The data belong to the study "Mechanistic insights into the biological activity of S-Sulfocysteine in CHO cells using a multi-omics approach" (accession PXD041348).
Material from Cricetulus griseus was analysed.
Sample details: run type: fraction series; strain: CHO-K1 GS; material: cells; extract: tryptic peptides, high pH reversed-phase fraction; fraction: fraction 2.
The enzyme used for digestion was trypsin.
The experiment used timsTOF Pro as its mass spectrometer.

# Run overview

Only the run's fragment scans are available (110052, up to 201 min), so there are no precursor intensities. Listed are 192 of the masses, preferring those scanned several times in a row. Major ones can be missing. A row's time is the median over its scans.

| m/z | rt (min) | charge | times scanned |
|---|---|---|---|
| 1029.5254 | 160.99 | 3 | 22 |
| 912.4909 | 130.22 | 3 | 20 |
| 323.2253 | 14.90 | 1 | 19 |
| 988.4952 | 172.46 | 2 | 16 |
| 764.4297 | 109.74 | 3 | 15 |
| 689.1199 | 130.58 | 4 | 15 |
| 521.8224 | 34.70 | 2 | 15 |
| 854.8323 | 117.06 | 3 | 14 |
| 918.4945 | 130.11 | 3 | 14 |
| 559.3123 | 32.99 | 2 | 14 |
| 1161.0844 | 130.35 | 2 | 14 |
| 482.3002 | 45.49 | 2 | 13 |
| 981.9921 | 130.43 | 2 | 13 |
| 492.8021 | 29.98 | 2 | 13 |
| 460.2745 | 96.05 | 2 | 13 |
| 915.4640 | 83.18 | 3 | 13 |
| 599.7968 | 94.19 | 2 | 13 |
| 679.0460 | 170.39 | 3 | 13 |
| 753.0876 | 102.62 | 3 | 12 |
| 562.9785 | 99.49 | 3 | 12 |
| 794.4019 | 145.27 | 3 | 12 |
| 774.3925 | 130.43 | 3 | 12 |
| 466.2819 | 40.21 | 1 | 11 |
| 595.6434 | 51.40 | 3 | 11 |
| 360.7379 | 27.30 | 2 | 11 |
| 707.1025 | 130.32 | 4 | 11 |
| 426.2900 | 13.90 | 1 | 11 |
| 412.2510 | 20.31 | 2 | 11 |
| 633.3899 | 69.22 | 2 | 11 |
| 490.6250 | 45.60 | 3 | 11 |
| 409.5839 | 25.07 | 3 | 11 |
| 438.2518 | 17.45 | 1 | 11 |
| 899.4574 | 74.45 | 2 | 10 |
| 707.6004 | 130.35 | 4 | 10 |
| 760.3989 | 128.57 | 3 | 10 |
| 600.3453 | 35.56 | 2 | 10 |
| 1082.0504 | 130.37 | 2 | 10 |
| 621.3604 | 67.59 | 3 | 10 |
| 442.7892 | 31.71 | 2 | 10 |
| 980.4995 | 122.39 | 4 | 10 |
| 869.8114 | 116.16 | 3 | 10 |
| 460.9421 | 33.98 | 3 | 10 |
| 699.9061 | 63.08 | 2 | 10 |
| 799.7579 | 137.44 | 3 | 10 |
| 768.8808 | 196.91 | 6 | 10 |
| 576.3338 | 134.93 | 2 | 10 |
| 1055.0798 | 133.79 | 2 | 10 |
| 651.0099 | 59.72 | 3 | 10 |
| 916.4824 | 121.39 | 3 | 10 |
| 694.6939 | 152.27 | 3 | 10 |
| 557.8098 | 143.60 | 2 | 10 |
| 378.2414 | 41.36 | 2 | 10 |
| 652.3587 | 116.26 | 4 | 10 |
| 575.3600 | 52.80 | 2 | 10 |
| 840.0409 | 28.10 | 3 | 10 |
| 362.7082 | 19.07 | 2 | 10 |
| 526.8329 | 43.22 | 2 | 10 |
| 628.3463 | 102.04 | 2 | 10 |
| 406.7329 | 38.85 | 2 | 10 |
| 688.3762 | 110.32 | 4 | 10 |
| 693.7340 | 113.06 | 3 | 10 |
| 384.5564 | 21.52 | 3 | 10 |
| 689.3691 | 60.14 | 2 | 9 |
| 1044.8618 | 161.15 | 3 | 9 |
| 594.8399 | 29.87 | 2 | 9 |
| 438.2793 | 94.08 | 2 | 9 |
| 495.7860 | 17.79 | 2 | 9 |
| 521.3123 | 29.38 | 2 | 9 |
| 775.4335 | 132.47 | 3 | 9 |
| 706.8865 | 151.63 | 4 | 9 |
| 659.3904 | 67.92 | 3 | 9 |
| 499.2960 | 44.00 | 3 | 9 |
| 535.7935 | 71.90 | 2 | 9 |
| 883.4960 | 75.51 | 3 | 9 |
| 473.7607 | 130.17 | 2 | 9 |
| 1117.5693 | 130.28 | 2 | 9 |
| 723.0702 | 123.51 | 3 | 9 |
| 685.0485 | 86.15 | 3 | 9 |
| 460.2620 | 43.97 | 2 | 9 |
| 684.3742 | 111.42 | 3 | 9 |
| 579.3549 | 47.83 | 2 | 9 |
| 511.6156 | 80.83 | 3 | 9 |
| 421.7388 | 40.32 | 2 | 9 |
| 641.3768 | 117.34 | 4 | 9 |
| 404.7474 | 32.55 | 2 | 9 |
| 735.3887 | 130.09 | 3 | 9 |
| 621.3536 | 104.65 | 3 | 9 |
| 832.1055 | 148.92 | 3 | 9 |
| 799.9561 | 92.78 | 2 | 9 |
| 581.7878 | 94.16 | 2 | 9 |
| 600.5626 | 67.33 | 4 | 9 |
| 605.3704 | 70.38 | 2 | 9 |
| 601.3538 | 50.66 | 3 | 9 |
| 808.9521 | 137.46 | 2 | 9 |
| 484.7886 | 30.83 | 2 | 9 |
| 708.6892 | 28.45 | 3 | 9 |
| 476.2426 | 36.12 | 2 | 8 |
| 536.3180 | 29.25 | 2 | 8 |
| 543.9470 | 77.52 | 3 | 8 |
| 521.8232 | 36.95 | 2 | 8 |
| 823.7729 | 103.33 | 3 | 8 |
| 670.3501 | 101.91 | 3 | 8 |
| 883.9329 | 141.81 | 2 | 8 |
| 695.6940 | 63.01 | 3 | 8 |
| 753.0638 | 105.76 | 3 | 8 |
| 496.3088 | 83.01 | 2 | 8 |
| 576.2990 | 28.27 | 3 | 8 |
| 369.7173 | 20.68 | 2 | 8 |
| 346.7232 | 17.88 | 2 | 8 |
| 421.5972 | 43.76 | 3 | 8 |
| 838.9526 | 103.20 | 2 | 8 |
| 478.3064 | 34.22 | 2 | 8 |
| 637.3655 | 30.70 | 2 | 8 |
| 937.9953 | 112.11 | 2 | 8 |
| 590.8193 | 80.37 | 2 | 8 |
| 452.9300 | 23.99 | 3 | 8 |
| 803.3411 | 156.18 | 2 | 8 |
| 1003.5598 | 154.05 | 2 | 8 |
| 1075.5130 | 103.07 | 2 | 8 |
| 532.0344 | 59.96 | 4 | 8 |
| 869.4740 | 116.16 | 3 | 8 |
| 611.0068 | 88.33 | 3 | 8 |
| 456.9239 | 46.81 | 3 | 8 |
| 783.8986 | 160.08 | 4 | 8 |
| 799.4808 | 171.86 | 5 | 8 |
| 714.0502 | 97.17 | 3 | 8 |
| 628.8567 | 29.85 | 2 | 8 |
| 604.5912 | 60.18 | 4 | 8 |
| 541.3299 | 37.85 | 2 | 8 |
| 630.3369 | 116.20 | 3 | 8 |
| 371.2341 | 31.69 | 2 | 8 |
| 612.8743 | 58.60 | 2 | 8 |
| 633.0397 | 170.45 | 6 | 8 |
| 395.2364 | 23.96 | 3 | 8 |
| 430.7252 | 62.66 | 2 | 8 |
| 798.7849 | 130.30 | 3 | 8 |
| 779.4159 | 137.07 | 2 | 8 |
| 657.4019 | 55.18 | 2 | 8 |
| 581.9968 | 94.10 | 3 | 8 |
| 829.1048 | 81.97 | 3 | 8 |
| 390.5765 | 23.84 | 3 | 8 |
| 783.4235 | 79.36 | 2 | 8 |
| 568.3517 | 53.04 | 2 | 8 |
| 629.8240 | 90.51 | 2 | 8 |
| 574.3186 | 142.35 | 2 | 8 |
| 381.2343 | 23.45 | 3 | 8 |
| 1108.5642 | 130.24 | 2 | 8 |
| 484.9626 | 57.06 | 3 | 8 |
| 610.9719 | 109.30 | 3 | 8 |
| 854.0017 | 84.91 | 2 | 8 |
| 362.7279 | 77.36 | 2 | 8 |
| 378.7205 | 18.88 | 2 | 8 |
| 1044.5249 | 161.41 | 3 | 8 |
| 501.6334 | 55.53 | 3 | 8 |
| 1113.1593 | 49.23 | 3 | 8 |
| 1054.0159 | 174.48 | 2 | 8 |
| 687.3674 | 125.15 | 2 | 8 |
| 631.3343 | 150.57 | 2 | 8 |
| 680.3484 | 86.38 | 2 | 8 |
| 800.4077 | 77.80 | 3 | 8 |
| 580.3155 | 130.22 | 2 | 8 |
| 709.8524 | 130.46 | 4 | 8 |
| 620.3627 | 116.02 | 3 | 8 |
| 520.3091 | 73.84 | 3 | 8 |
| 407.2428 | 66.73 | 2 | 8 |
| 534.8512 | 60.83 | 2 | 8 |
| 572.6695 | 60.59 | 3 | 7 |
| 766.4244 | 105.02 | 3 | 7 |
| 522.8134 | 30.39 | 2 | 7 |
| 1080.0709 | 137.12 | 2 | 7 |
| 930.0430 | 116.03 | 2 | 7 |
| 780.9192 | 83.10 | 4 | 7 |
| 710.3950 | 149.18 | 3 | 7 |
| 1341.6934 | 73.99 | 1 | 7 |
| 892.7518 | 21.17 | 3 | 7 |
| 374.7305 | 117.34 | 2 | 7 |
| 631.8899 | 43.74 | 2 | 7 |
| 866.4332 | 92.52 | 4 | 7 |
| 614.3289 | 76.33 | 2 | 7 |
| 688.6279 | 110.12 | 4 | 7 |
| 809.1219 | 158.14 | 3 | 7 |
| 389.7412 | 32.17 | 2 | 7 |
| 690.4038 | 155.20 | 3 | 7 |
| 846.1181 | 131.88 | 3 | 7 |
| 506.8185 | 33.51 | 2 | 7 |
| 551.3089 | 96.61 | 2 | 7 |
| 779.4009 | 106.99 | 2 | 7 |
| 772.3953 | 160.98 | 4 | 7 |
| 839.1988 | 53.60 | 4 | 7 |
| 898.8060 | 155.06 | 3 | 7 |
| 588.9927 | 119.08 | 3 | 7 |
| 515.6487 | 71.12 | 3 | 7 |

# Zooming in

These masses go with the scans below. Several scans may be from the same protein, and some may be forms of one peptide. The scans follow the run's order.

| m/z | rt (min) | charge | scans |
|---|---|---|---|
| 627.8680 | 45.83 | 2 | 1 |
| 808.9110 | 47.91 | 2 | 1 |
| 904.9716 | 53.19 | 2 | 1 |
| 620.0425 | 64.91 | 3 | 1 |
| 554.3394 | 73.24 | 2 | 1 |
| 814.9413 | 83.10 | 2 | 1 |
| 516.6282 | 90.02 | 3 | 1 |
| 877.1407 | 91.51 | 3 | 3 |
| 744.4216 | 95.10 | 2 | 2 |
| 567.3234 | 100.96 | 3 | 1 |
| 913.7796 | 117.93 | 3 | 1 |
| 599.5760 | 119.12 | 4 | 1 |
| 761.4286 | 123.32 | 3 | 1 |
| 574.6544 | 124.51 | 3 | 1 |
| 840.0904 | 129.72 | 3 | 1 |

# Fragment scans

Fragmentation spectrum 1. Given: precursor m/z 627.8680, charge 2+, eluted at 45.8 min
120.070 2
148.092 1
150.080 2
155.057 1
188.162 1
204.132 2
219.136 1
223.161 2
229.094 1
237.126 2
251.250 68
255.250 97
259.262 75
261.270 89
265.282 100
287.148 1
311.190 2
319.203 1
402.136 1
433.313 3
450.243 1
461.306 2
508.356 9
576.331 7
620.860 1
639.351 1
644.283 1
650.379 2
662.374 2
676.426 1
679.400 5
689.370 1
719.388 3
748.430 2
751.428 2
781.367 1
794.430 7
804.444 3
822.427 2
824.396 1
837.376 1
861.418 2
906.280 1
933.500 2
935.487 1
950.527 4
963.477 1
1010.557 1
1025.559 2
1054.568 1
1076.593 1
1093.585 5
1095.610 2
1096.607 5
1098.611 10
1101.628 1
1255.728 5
Fragment assignments: a2 433.31, b2 461.31, b3 576.33, y4-NH3 662.37, y4 679.40, y5 794.43
Possible identities:
1. [TMTpro]-GVDGNGK[TMTpro] - 80%
From: E3 ubiquitin-protein ligase UBR4 isoform X2 (Ubr4, A0A9J7FF48), if the peptide is right

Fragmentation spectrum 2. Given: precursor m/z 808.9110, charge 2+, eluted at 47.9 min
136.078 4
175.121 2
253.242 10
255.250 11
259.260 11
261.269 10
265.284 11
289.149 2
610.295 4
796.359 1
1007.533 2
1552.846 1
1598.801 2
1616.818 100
Fragment assignments: imm Y 136.08, y1 175.12, y5 610.30, y7 796.36, b7 1007.53, precursor 1616.82
Possible identities:
1. [TMTpro]-STTQVADSGYQR - 90%
From: Exocyst complex component Sec8 (Exoc4, A0A8C2M746)

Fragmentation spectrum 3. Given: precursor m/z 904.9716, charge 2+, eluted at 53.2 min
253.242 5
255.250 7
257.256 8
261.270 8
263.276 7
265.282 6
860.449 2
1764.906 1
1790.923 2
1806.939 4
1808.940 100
Fragment assignments: y7 860.45, precursor 1808.94
Possible identities:
1. [TMTpro]-SQTGVGDQTIQNTR - 60%
From: Exocyst complex component Sec8 (Exoc4, A0A8C2M746), if the peptide is right

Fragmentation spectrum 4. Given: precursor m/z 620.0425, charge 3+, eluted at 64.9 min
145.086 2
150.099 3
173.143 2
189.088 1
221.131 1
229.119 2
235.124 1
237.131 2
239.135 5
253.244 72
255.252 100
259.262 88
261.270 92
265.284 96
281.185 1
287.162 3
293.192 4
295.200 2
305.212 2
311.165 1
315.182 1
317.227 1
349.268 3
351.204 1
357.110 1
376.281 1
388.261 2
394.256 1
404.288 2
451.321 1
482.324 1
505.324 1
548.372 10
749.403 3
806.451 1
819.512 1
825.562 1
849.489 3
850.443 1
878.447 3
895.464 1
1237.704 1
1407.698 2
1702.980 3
Fragment assignments: a1 376.28, b1 404.29, y1 451.32, y3-NH3²⁺ 482.32, b2 505.32, y2 548.37, b4 749.40, b5 878.45
Possible identities:
1. [TMTpro]-VTDEEK[TMTpro]PK[TMTpro] - 90%
From: E3 ubiquitin-protein ligase UBR4 isoform X2 (Ubr4, A0A9J7FF48)

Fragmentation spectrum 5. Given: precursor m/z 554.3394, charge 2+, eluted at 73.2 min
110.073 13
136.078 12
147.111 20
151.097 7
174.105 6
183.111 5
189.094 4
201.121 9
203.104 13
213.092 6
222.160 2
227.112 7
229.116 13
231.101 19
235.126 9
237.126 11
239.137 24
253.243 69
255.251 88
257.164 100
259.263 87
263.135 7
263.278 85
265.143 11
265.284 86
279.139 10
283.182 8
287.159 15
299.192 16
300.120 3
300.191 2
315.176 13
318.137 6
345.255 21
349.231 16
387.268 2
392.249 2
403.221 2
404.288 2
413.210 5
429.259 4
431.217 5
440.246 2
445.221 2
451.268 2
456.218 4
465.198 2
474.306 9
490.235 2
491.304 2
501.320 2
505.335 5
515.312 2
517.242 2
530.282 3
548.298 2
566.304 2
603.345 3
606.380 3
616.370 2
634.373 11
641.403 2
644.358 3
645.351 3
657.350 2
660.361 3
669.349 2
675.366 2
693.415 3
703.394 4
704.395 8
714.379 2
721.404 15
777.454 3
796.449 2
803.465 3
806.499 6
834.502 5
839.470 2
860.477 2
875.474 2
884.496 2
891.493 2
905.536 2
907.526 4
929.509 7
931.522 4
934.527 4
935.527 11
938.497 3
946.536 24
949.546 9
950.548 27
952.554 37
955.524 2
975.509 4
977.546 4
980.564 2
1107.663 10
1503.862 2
Fragment assignments: y2-NH3 257.16, y3 387.27, b1 404.29, y4 474.31, b2 505.34, y5 603.35, a3 606.38, b3-H2O 616.37, b3 634.37, a4 693.42, b4-H2O 703.39, y6 704.40, b4 721.40, a5 806.50, b5 834.50
Possible identities:
1. [TMTpro]-VTESLVR - 90%
From: E3 ubiquitin-protein ligase UBR4 isoform X2 (Ubr4, A0A9J7FF48)

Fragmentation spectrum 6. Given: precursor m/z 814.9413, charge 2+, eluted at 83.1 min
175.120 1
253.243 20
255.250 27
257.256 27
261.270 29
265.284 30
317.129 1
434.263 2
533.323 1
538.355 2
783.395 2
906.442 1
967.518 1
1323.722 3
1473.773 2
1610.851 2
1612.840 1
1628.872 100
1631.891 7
Fragment assignments: b1 434.26, b2 533.32, y2 538.36, y5 967.52, precursor 1628.87
Possible identities:
1. [TMTpro]-EVEENWSK[TMTpro] - 90%
From: E3 ubiquitin-protein ligase UBR4 isoform X2 (Ubr4, A0A9J7FF48)

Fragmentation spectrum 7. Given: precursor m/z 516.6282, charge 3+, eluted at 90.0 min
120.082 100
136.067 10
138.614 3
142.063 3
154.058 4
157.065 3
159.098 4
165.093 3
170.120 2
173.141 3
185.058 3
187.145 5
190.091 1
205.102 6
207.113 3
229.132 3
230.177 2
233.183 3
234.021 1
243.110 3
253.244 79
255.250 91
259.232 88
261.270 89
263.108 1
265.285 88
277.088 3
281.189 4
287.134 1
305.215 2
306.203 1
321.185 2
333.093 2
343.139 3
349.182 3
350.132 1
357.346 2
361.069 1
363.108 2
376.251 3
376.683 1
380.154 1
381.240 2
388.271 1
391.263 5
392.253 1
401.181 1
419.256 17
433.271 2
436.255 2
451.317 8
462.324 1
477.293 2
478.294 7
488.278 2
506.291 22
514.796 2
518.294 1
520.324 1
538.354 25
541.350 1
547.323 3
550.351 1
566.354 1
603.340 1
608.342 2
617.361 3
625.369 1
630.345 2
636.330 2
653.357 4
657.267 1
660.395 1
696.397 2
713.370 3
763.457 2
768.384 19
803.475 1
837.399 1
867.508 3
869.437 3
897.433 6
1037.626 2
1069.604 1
Fragment assignments: imm F 120.08, intact tag 305.22, int SFD 350.13, a1 391.26, b1 419.26, y1 451.32, a2 478.29, b2-H2O 488.28, b2 506.29, y2 538.35, a3 625.37, b3-NH3 636.33, b3 653.36, y4-NH3 763.46, b4 768.38, a5 869.44, b5 897.43
Possible identities:
1. [TMTpro]-NSFDELSK[TMTpro] - 90%
From: E3 ubiquitin-protein ligase UBR4 isoform X2 (Ubr4, A0A9J7FF48)

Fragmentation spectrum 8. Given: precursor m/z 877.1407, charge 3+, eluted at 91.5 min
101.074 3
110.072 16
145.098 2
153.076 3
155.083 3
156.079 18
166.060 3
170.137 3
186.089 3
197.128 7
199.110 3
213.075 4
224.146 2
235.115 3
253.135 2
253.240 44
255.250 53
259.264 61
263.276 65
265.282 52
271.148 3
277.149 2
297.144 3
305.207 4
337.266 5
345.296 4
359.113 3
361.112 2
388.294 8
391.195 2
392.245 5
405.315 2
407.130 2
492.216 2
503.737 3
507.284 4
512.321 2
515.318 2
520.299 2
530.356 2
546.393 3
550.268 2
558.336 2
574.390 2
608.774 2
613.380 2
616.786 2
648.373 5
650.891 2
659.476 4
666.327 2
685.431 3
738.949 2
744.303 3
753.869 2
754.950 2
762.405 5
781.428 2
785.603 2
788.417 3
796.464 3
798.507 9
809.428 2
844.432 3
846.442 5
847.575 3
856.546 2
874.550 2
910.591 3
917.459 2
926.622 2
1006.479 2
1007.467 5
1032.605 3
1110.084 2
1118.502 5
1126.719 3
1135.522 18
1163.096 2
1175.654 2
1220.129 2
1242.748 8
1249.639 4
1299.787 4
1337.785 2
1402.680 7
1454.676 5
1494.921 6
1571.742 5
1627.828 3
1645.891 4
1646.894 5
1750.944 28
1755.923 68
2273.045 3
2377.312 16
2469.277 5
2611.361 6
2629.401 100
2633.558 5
Fragment assignments: imm H 110.07, y1 156.08, b1 392.25, b2 520.30, b3 648.37, y3 685.43, y11-H2O²⁺ 738.95, b4 762.41, y4 798.51, b6 1006.48, b7-NH3 1118.50, b7 1135.52, b10 1402.68, y11 1494.92, b16 2377.31, precursor 2629.40
Possible identities:
1. [TMTpro]-SQQNDEEPVATSQLLK[TMTpro]PH - 90%
From: E3 ubiquitin-protein ligase UBR4 isoform X2 (Ubr4, A0A9J7FF48)

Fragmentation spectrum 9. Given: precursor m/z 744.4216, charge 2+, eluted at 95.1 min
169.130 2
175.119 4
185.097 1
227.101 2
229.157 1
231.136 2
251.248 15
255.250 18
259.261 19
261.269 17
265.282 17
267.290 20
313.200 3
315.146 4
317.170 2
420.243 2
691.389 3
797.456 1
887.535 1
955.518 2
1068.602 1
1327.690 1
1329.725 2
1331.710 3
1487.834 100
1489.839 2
Fragment assignments: y1 175.12, b1 420.24, b4 691.39, y7 797.46, y9 955.52, y10 1068.60, precursor 1487.83
Possible identities:
1. [TMTpro]-DLASPVSPELR - 90%
From: E3 ubiquitin-protein ligase UBR4 isoform X2 (Ubr4, A0A9J7FF48)

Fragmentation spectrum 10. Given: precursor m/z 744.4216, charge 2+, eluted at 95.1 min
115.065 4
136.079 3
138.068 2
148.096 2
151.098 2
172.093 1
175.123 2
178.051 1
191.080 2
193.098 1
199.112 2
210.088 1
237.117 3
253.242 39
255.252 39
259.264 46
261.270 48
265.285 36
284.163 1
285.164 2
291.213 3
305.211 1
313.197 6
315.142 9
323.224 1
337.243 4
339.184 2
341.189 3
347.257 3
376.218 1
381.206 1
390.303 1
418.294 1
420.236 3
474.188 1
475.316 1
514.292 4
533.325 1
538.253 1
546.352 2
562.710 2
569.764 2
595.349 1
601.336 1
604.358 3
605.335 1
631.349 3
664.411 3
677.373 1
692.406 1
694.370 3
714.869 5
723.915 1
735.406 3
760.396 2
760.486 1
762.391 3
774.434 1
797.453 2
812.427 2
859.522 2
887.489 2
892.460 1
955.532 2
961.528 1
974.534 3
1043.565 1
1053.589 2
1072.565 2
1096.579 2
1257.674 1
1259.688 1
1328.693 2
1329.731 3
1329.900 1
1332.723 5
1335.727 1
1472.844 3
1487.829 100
The same precursor as scan 9 and at about the same time. The peaks in common include that scan's b1, y7 and y9.
Fragment assignments: intact tag 305.21, b1 420.24, y4 514.29, b2 533.33, y5 601.34, b3 604.36, precursor-H2O²⁺ 735.41, y7 797.45, y9 955.53, b7 974.53, b8-H2O 1053.59, precursor 1487.83
Possible identities:
1. [TMTpro]-DLASPVSPELR - 90%
From: E3 ubiquitin-protein ligase UBR4 isoform X2 (Ubr4, A0A9J7FF48)

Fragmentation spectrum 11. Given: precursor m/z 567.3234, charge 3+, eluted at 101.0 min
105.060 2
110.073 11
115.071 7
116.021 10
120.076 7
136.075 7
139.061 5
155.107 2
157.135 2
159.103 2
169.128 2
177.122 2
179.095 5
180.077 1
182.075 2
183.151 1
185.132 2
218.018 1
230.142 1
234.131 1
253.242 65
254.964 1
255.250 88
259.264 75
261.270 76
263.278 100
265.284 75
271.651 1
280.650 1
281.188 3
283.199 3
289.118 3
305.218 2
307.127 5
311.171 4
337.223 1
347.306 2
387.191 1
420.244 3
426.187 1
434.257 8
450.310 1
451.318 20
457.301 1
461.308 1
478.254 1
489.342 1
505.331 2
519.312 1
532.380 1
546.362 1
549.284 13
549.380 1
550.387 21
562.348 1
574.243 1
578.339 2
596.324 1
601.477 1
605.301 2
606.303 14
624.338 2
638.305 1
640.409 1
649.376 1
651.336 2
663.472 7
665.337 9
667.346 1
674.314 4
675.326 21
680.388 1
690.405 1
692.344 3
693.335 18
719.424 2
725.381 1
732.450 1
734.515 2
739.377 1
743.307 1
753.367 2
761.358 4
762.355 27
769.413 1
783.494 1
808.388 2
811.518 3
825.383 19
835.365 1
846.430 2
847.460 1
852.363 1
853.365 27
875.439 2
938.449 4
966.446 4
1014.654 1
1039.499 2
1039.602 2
Fragment assignments: b1 434.26, y1 451.32, y2-H2O 532.38, b2 549.28, y2 550.39, b3 606.30, y3 663.47, a4 665.34, b4-H2O 675.33, b4 693.34, y4 734.52, b5-H2O 835.37, b5 853.37, a6 938.45, b6 966.45
Possible identities:
1. [TMTpro]-EDGSC[Carbamidomethyl]LALVK[TMTpro] - 99%
From: E3 ubiquitin-protein ligase UBR4 isoform X2 (Ubr4, A0A9J7FF48)

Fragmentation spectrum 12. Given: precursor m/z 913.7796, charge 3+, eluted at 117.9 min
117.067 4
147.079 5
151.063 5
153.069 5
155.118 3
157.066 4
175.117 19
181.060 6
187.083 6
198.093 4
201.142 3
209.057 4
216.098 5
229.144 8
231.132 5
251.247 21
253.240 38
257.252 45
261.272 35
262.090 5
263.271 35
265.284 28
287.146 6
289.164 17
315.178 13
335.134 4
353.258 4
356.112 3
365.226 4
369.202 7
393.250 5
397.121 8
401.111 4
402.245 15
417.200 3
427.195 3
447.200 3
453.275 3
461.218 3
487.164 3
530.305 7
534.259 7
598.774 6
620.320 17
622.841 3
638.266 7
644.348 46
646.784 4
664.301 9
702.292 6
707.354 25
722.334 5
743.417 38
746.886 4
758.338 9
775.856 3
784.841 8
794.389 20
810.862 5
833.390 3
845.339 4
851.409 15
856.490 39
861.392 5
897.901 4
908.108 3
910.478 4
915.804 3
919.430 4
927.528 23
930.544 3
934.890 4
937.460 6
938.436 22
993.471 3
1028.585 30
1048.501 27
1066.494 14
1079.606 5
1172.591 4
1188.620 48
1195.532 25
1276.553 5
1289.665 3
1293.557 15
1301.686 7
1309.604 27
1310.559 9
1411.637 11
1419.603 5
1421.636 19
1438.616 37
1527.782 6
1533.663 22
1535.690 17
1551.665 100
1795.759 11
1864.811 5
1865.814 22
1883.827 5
Fragment assignments: y1 175.12, int SQ 216.10, y2 289.16, y3 402.25, y4 530.31, b3 620.32, y5 644.35, b4 707.35, y6 743.42, b5 794.39, b6-H2O 833.39, b6 851.41, y7 856.49, precursor-NH3³⁺ 908.11, y8 927.53, b7 938.44, y9 1028.59, b8-H2O 1048.50, b8 1066.49, y10 1188.62, b9 1195.53, b10-NH3 1293.56, y11 1301.69, b10 1310.56, b11 1438.62, y13-NH3 1527.78, b14-NH3 1795.76, b15-H2O 1865.81, b15 1883.83
Possible identities:
1. [TMTpro]-EGESSGSQEDQLC[Carbamidomethyl]TALVNQLNR - 99%
From: E3 ubiquitin-protein ligase UBR4 isoform X2 (Ubr4, A0A9J7FF48)

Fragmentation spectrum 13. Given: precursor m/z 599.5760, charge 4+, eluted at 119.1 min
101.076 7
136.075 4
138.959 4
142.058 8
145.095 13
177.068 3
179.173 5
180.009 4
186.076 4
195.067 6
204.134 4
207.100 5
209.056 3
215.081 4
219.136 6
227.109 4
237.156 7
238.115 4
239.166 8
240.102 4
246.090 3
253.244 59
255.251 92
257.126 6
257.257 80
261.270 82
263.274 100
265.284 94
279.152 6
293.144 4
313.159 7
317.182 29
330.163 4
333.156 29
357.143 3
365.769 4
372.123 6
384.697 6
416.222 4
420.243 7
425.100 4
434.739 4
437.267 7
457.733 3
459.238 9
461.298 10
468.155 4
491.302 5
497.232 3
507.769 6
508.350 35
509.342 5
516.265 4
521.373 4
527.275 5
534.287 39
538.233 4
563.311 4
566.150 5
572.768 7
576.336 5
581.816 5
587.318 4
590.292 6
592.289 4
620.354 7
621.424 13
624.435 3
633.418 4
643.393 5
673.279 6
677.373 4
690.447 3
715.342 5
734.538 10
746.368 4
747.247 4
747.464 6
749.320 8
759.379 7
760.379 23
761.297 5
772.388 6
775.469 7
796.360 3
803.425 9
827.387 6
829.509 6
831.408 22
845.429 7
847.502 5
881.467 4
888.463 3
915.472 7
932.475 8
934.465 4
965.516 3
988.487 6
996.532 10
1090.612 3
Fragment assignments: b1 420.24, y2 508.35, b2-H2O 516.27, b2 534.29, y3 621.42, b4 760.38, a5 803.43, b5 831.41, b6 932.48
Possible identities:
1. [TMTpro]-DNPEATQQMNDLIIGK[TMTpro] - 90%
From: E3 ubiquitin-protein ligase UBR4 isoform X2 (Ubr4, A0A9J7FF48)

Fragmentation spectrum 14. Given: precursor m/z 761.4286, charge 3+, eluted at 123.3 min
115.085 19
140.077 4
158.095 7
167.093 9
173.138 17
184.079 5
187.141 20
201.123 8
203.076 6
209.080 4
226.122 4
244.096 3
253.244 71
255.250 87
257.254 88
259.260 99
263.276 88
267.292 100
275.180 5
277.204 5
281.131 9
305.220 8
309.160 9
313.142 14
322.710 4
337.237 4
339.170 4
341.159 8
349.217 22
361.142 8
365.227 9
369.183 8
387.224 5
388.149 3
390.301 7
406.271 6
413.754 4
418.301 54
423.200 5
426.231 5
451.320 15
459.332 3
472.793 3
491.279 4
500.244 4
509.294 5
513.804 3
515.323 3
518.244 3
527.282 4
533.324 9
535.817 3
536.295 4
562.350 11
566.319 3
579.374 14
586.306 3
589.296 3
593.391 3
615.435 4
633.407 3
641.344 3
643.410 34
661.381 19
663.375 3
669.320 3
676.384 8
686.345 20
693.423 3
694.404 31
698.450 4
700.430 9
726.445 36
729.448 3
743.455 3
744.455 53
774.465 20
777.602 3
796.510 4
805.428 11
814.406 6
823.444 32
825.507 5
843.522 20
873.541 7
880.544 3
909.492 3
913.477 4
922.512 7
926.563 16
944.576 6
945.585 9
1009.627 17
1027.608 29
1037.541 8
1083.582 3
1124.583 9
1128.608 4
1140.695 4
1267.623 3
Fragment assignments: a1 390.30, b1 418.30, int PQTV 426.23, y1 451.32, int PQTVT 527.28, y2-NH3 562.35, y2 579.37, b3 643.41, y3-H2O 676.38, y3 694.40, b4-H2O 726.45, b4 744.46, y4-H2O 805.43, y4 823.44, b5-H2O 825.51, b5 843.52, y5 922.51, b6-H2O 926.56, b6 944.58, b7-H2O 1027.61, y6 1037.54, y7 1124.58, b8-H2O 1140.70
Possible identities:
1. [TMTpro]-LPQTVTTLSDVEDQK[TMTpro] - 99%
From: E3 ubiquitin-protein ligase UBR4 isoform X2 (Ubr4, A0A9J7FF48)

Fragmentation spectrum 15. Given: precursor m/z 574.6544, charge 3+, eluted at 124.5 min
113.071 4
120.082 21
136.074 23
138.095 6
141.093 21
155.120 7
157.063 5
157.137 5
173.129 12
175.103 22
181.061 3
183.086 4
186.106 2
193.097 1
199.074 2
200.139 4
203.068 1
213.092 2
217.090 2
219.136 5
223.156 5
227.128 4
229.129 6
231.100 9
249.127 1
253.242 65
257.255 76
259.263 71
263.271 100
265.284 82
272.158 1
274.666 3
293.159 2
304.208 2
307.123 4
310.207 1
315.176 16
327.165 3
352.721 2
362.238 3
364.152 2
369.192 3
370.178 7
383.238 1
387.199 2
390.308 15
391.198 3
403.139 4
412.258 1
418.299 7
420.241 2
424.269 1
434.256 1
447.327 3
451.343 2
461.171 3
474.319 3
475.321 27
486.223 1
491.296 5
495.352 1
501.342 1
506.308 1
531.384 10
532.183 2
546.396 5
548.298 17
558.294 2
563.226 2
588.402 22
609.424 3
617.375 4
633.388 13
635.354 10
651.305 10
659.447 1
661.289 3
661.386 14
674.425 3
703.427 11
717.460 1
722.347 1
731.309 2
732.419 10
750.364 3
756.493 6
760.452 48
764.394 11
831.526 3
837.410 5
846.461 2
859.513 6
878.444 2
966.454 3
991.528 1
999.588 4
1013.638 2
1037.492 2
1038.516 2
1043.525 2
Fragment assignments: imm F 120.08, y2-NH3 229.13, a1 390.31, b1 418.30, y4 506.31, b2 531.38, b3 588.40, y5 635.35, b5 756.49, y7 837.41, y8 966.45, y9 1037.49
Possible identities:
1. [TMTpro]-ILGPAESDEFLAR - 90%
From: E3 ubiquitin-protein ligase UBR4 isoform X2 (Ubr4, A0A9J7FF48)
Looks chimeric with: [TMTpro]-DAGIANILTYPDR/3 at m/z 574.98, with y3 387.20, b3 548.30, b4 661.39, b5 732.42, y6 764.39, b6 846.46, y8 991.53

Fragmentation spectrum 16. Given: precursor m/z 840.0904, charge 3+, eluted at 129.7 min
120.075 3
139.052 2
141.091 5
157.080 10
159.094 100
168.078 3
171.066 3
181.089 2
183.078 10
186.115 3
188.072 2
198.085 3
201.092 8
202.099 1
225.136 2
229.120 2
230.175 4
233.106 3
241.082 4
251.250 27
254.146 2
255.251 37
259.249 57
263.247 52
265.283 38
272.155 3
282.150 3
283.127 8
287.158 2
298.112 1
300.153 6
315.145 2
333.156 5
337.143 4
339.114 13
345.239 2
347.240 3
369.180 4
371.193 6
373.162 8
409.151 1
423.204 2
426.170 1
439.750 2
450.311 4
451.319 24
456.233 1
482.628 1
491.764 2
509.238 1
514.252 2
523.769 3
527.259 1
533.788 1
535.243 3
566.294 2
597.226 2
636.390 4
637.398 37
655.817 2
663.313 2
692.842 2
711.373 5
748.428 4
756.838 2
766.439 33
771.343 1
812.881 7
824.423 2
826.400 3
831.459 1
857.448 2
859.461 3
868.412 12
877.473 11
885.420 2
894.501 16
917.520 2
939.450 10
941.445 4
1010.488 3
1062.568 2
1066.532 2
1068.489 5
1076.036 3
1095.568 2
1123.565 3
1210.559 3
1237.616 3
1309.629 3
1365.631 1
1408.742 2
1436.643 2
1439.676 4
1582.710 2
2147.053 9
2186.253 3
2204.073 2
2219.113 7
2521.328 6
Fragment assignments: imm W 159.09, b2-H2O 183.08, int LD 229.12, b3-H2O 282.15, b3 300.15, int WQ 315.15, b4 371.19, y1 451.32, y2 637.40, b7 711.37, y3-H2O 748.43, y3 766.44, b15²⁺ 812.88, b8 826.40, b16-NH3²⁺ 868.41, y4-NH3 877.47, y4 894.50, b17²⁺ 941.45, b10 1010.49, y5-H2O 1062.57, b11 1123.57, b13 1309.63, y16 2219.11
Possible identities:
1. [Acetyl]-ASVAPSRDPSLDAEWQEWK[TMTpro] - 99%
From: Protein CTLA-2-beta-like protein (H671_3g9692, A0A061I9M2)

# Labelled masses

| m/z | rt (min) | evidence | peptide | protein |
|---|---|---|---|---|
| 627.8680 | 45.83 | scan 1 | [TMTpro]-GVDGNGK[TMTpro] (uncertain) | Ubr4, if the peptide is right |
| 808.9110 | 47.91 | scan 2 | [TMTpro]-STTQVADSGYQR | Exoc4 |
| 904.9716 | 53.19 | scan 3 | [TMTpro]-SQTGVGDQTIQNTR (uncertain) | Exoc4, if the peptide is right |
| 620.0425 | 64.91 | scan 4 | [TMTpro]-VTDEEK[TMTpro]PK[TMTpro] | Ubr4 |
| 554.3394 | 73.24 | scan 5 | [TMTpro]-VTESLVR | Ubr4 |
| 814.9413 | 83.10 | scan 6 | [TMTpro]-EVEENWSK[TMTpro] | Ubr4 |
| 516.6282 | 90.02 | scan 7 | [TMTpro]-NSFDELSK[TMTpro] | Ubr4 |
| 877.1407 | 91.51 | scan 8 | [TMTpro]-SQQNDEEPVATSQLLK[TMTpro]PH | Ubr4 |
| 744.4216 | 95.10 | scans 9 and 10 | [TMTpro]-DLASPVSPELR | Ubr4 |
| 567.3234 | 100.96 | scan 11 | [TMTpro]-EDGSC[Carbamidomethyl]LALVK[TMTpro] | Ubr4 |
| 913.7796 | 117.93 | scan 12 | [TMTpro]-EGESSGSQEDQLC[Carbamidomethyl]TALVNQLNR | Ubr4 |
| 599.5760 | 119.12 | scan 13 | [TMTpro]-DNPEATQQMNDLIIGK[TMTpro] | Ubr4 |
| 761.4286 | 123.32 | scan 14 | [TMTpro]-LPQTVTTLSDVEDQK[TMTpro] | Ubr4 |
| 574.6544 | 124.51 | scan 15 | [TMTpro]-ILGPAESDEFLAR | Ubr4 |
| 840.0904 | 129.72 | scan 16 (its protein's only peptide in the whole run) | [Acetyl]-ASVAPSRDPSLDAEWQEWK[TMTpro] | Protein CTLA-2-beta-like protein (A0A061I9M2) (rests on one peptide) |

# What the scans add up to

- Scans 4, 5, 6, 7, 8, 9, 10, 11, 12, 13, 14 and 15: 11 peptides of E3 ubiquitin-protein ligase UBR4 isoform X2 (Ubr4, A0A9J7FF48). These scans cover residues 160-185, 913-920, 1337-1349, 1720-1729, 1751-1757, 1776-1783, 3149-3166, 3418-3439, 3847-3854 and 3973-3988 of its 5233 residues. Scan 1 may belong here too.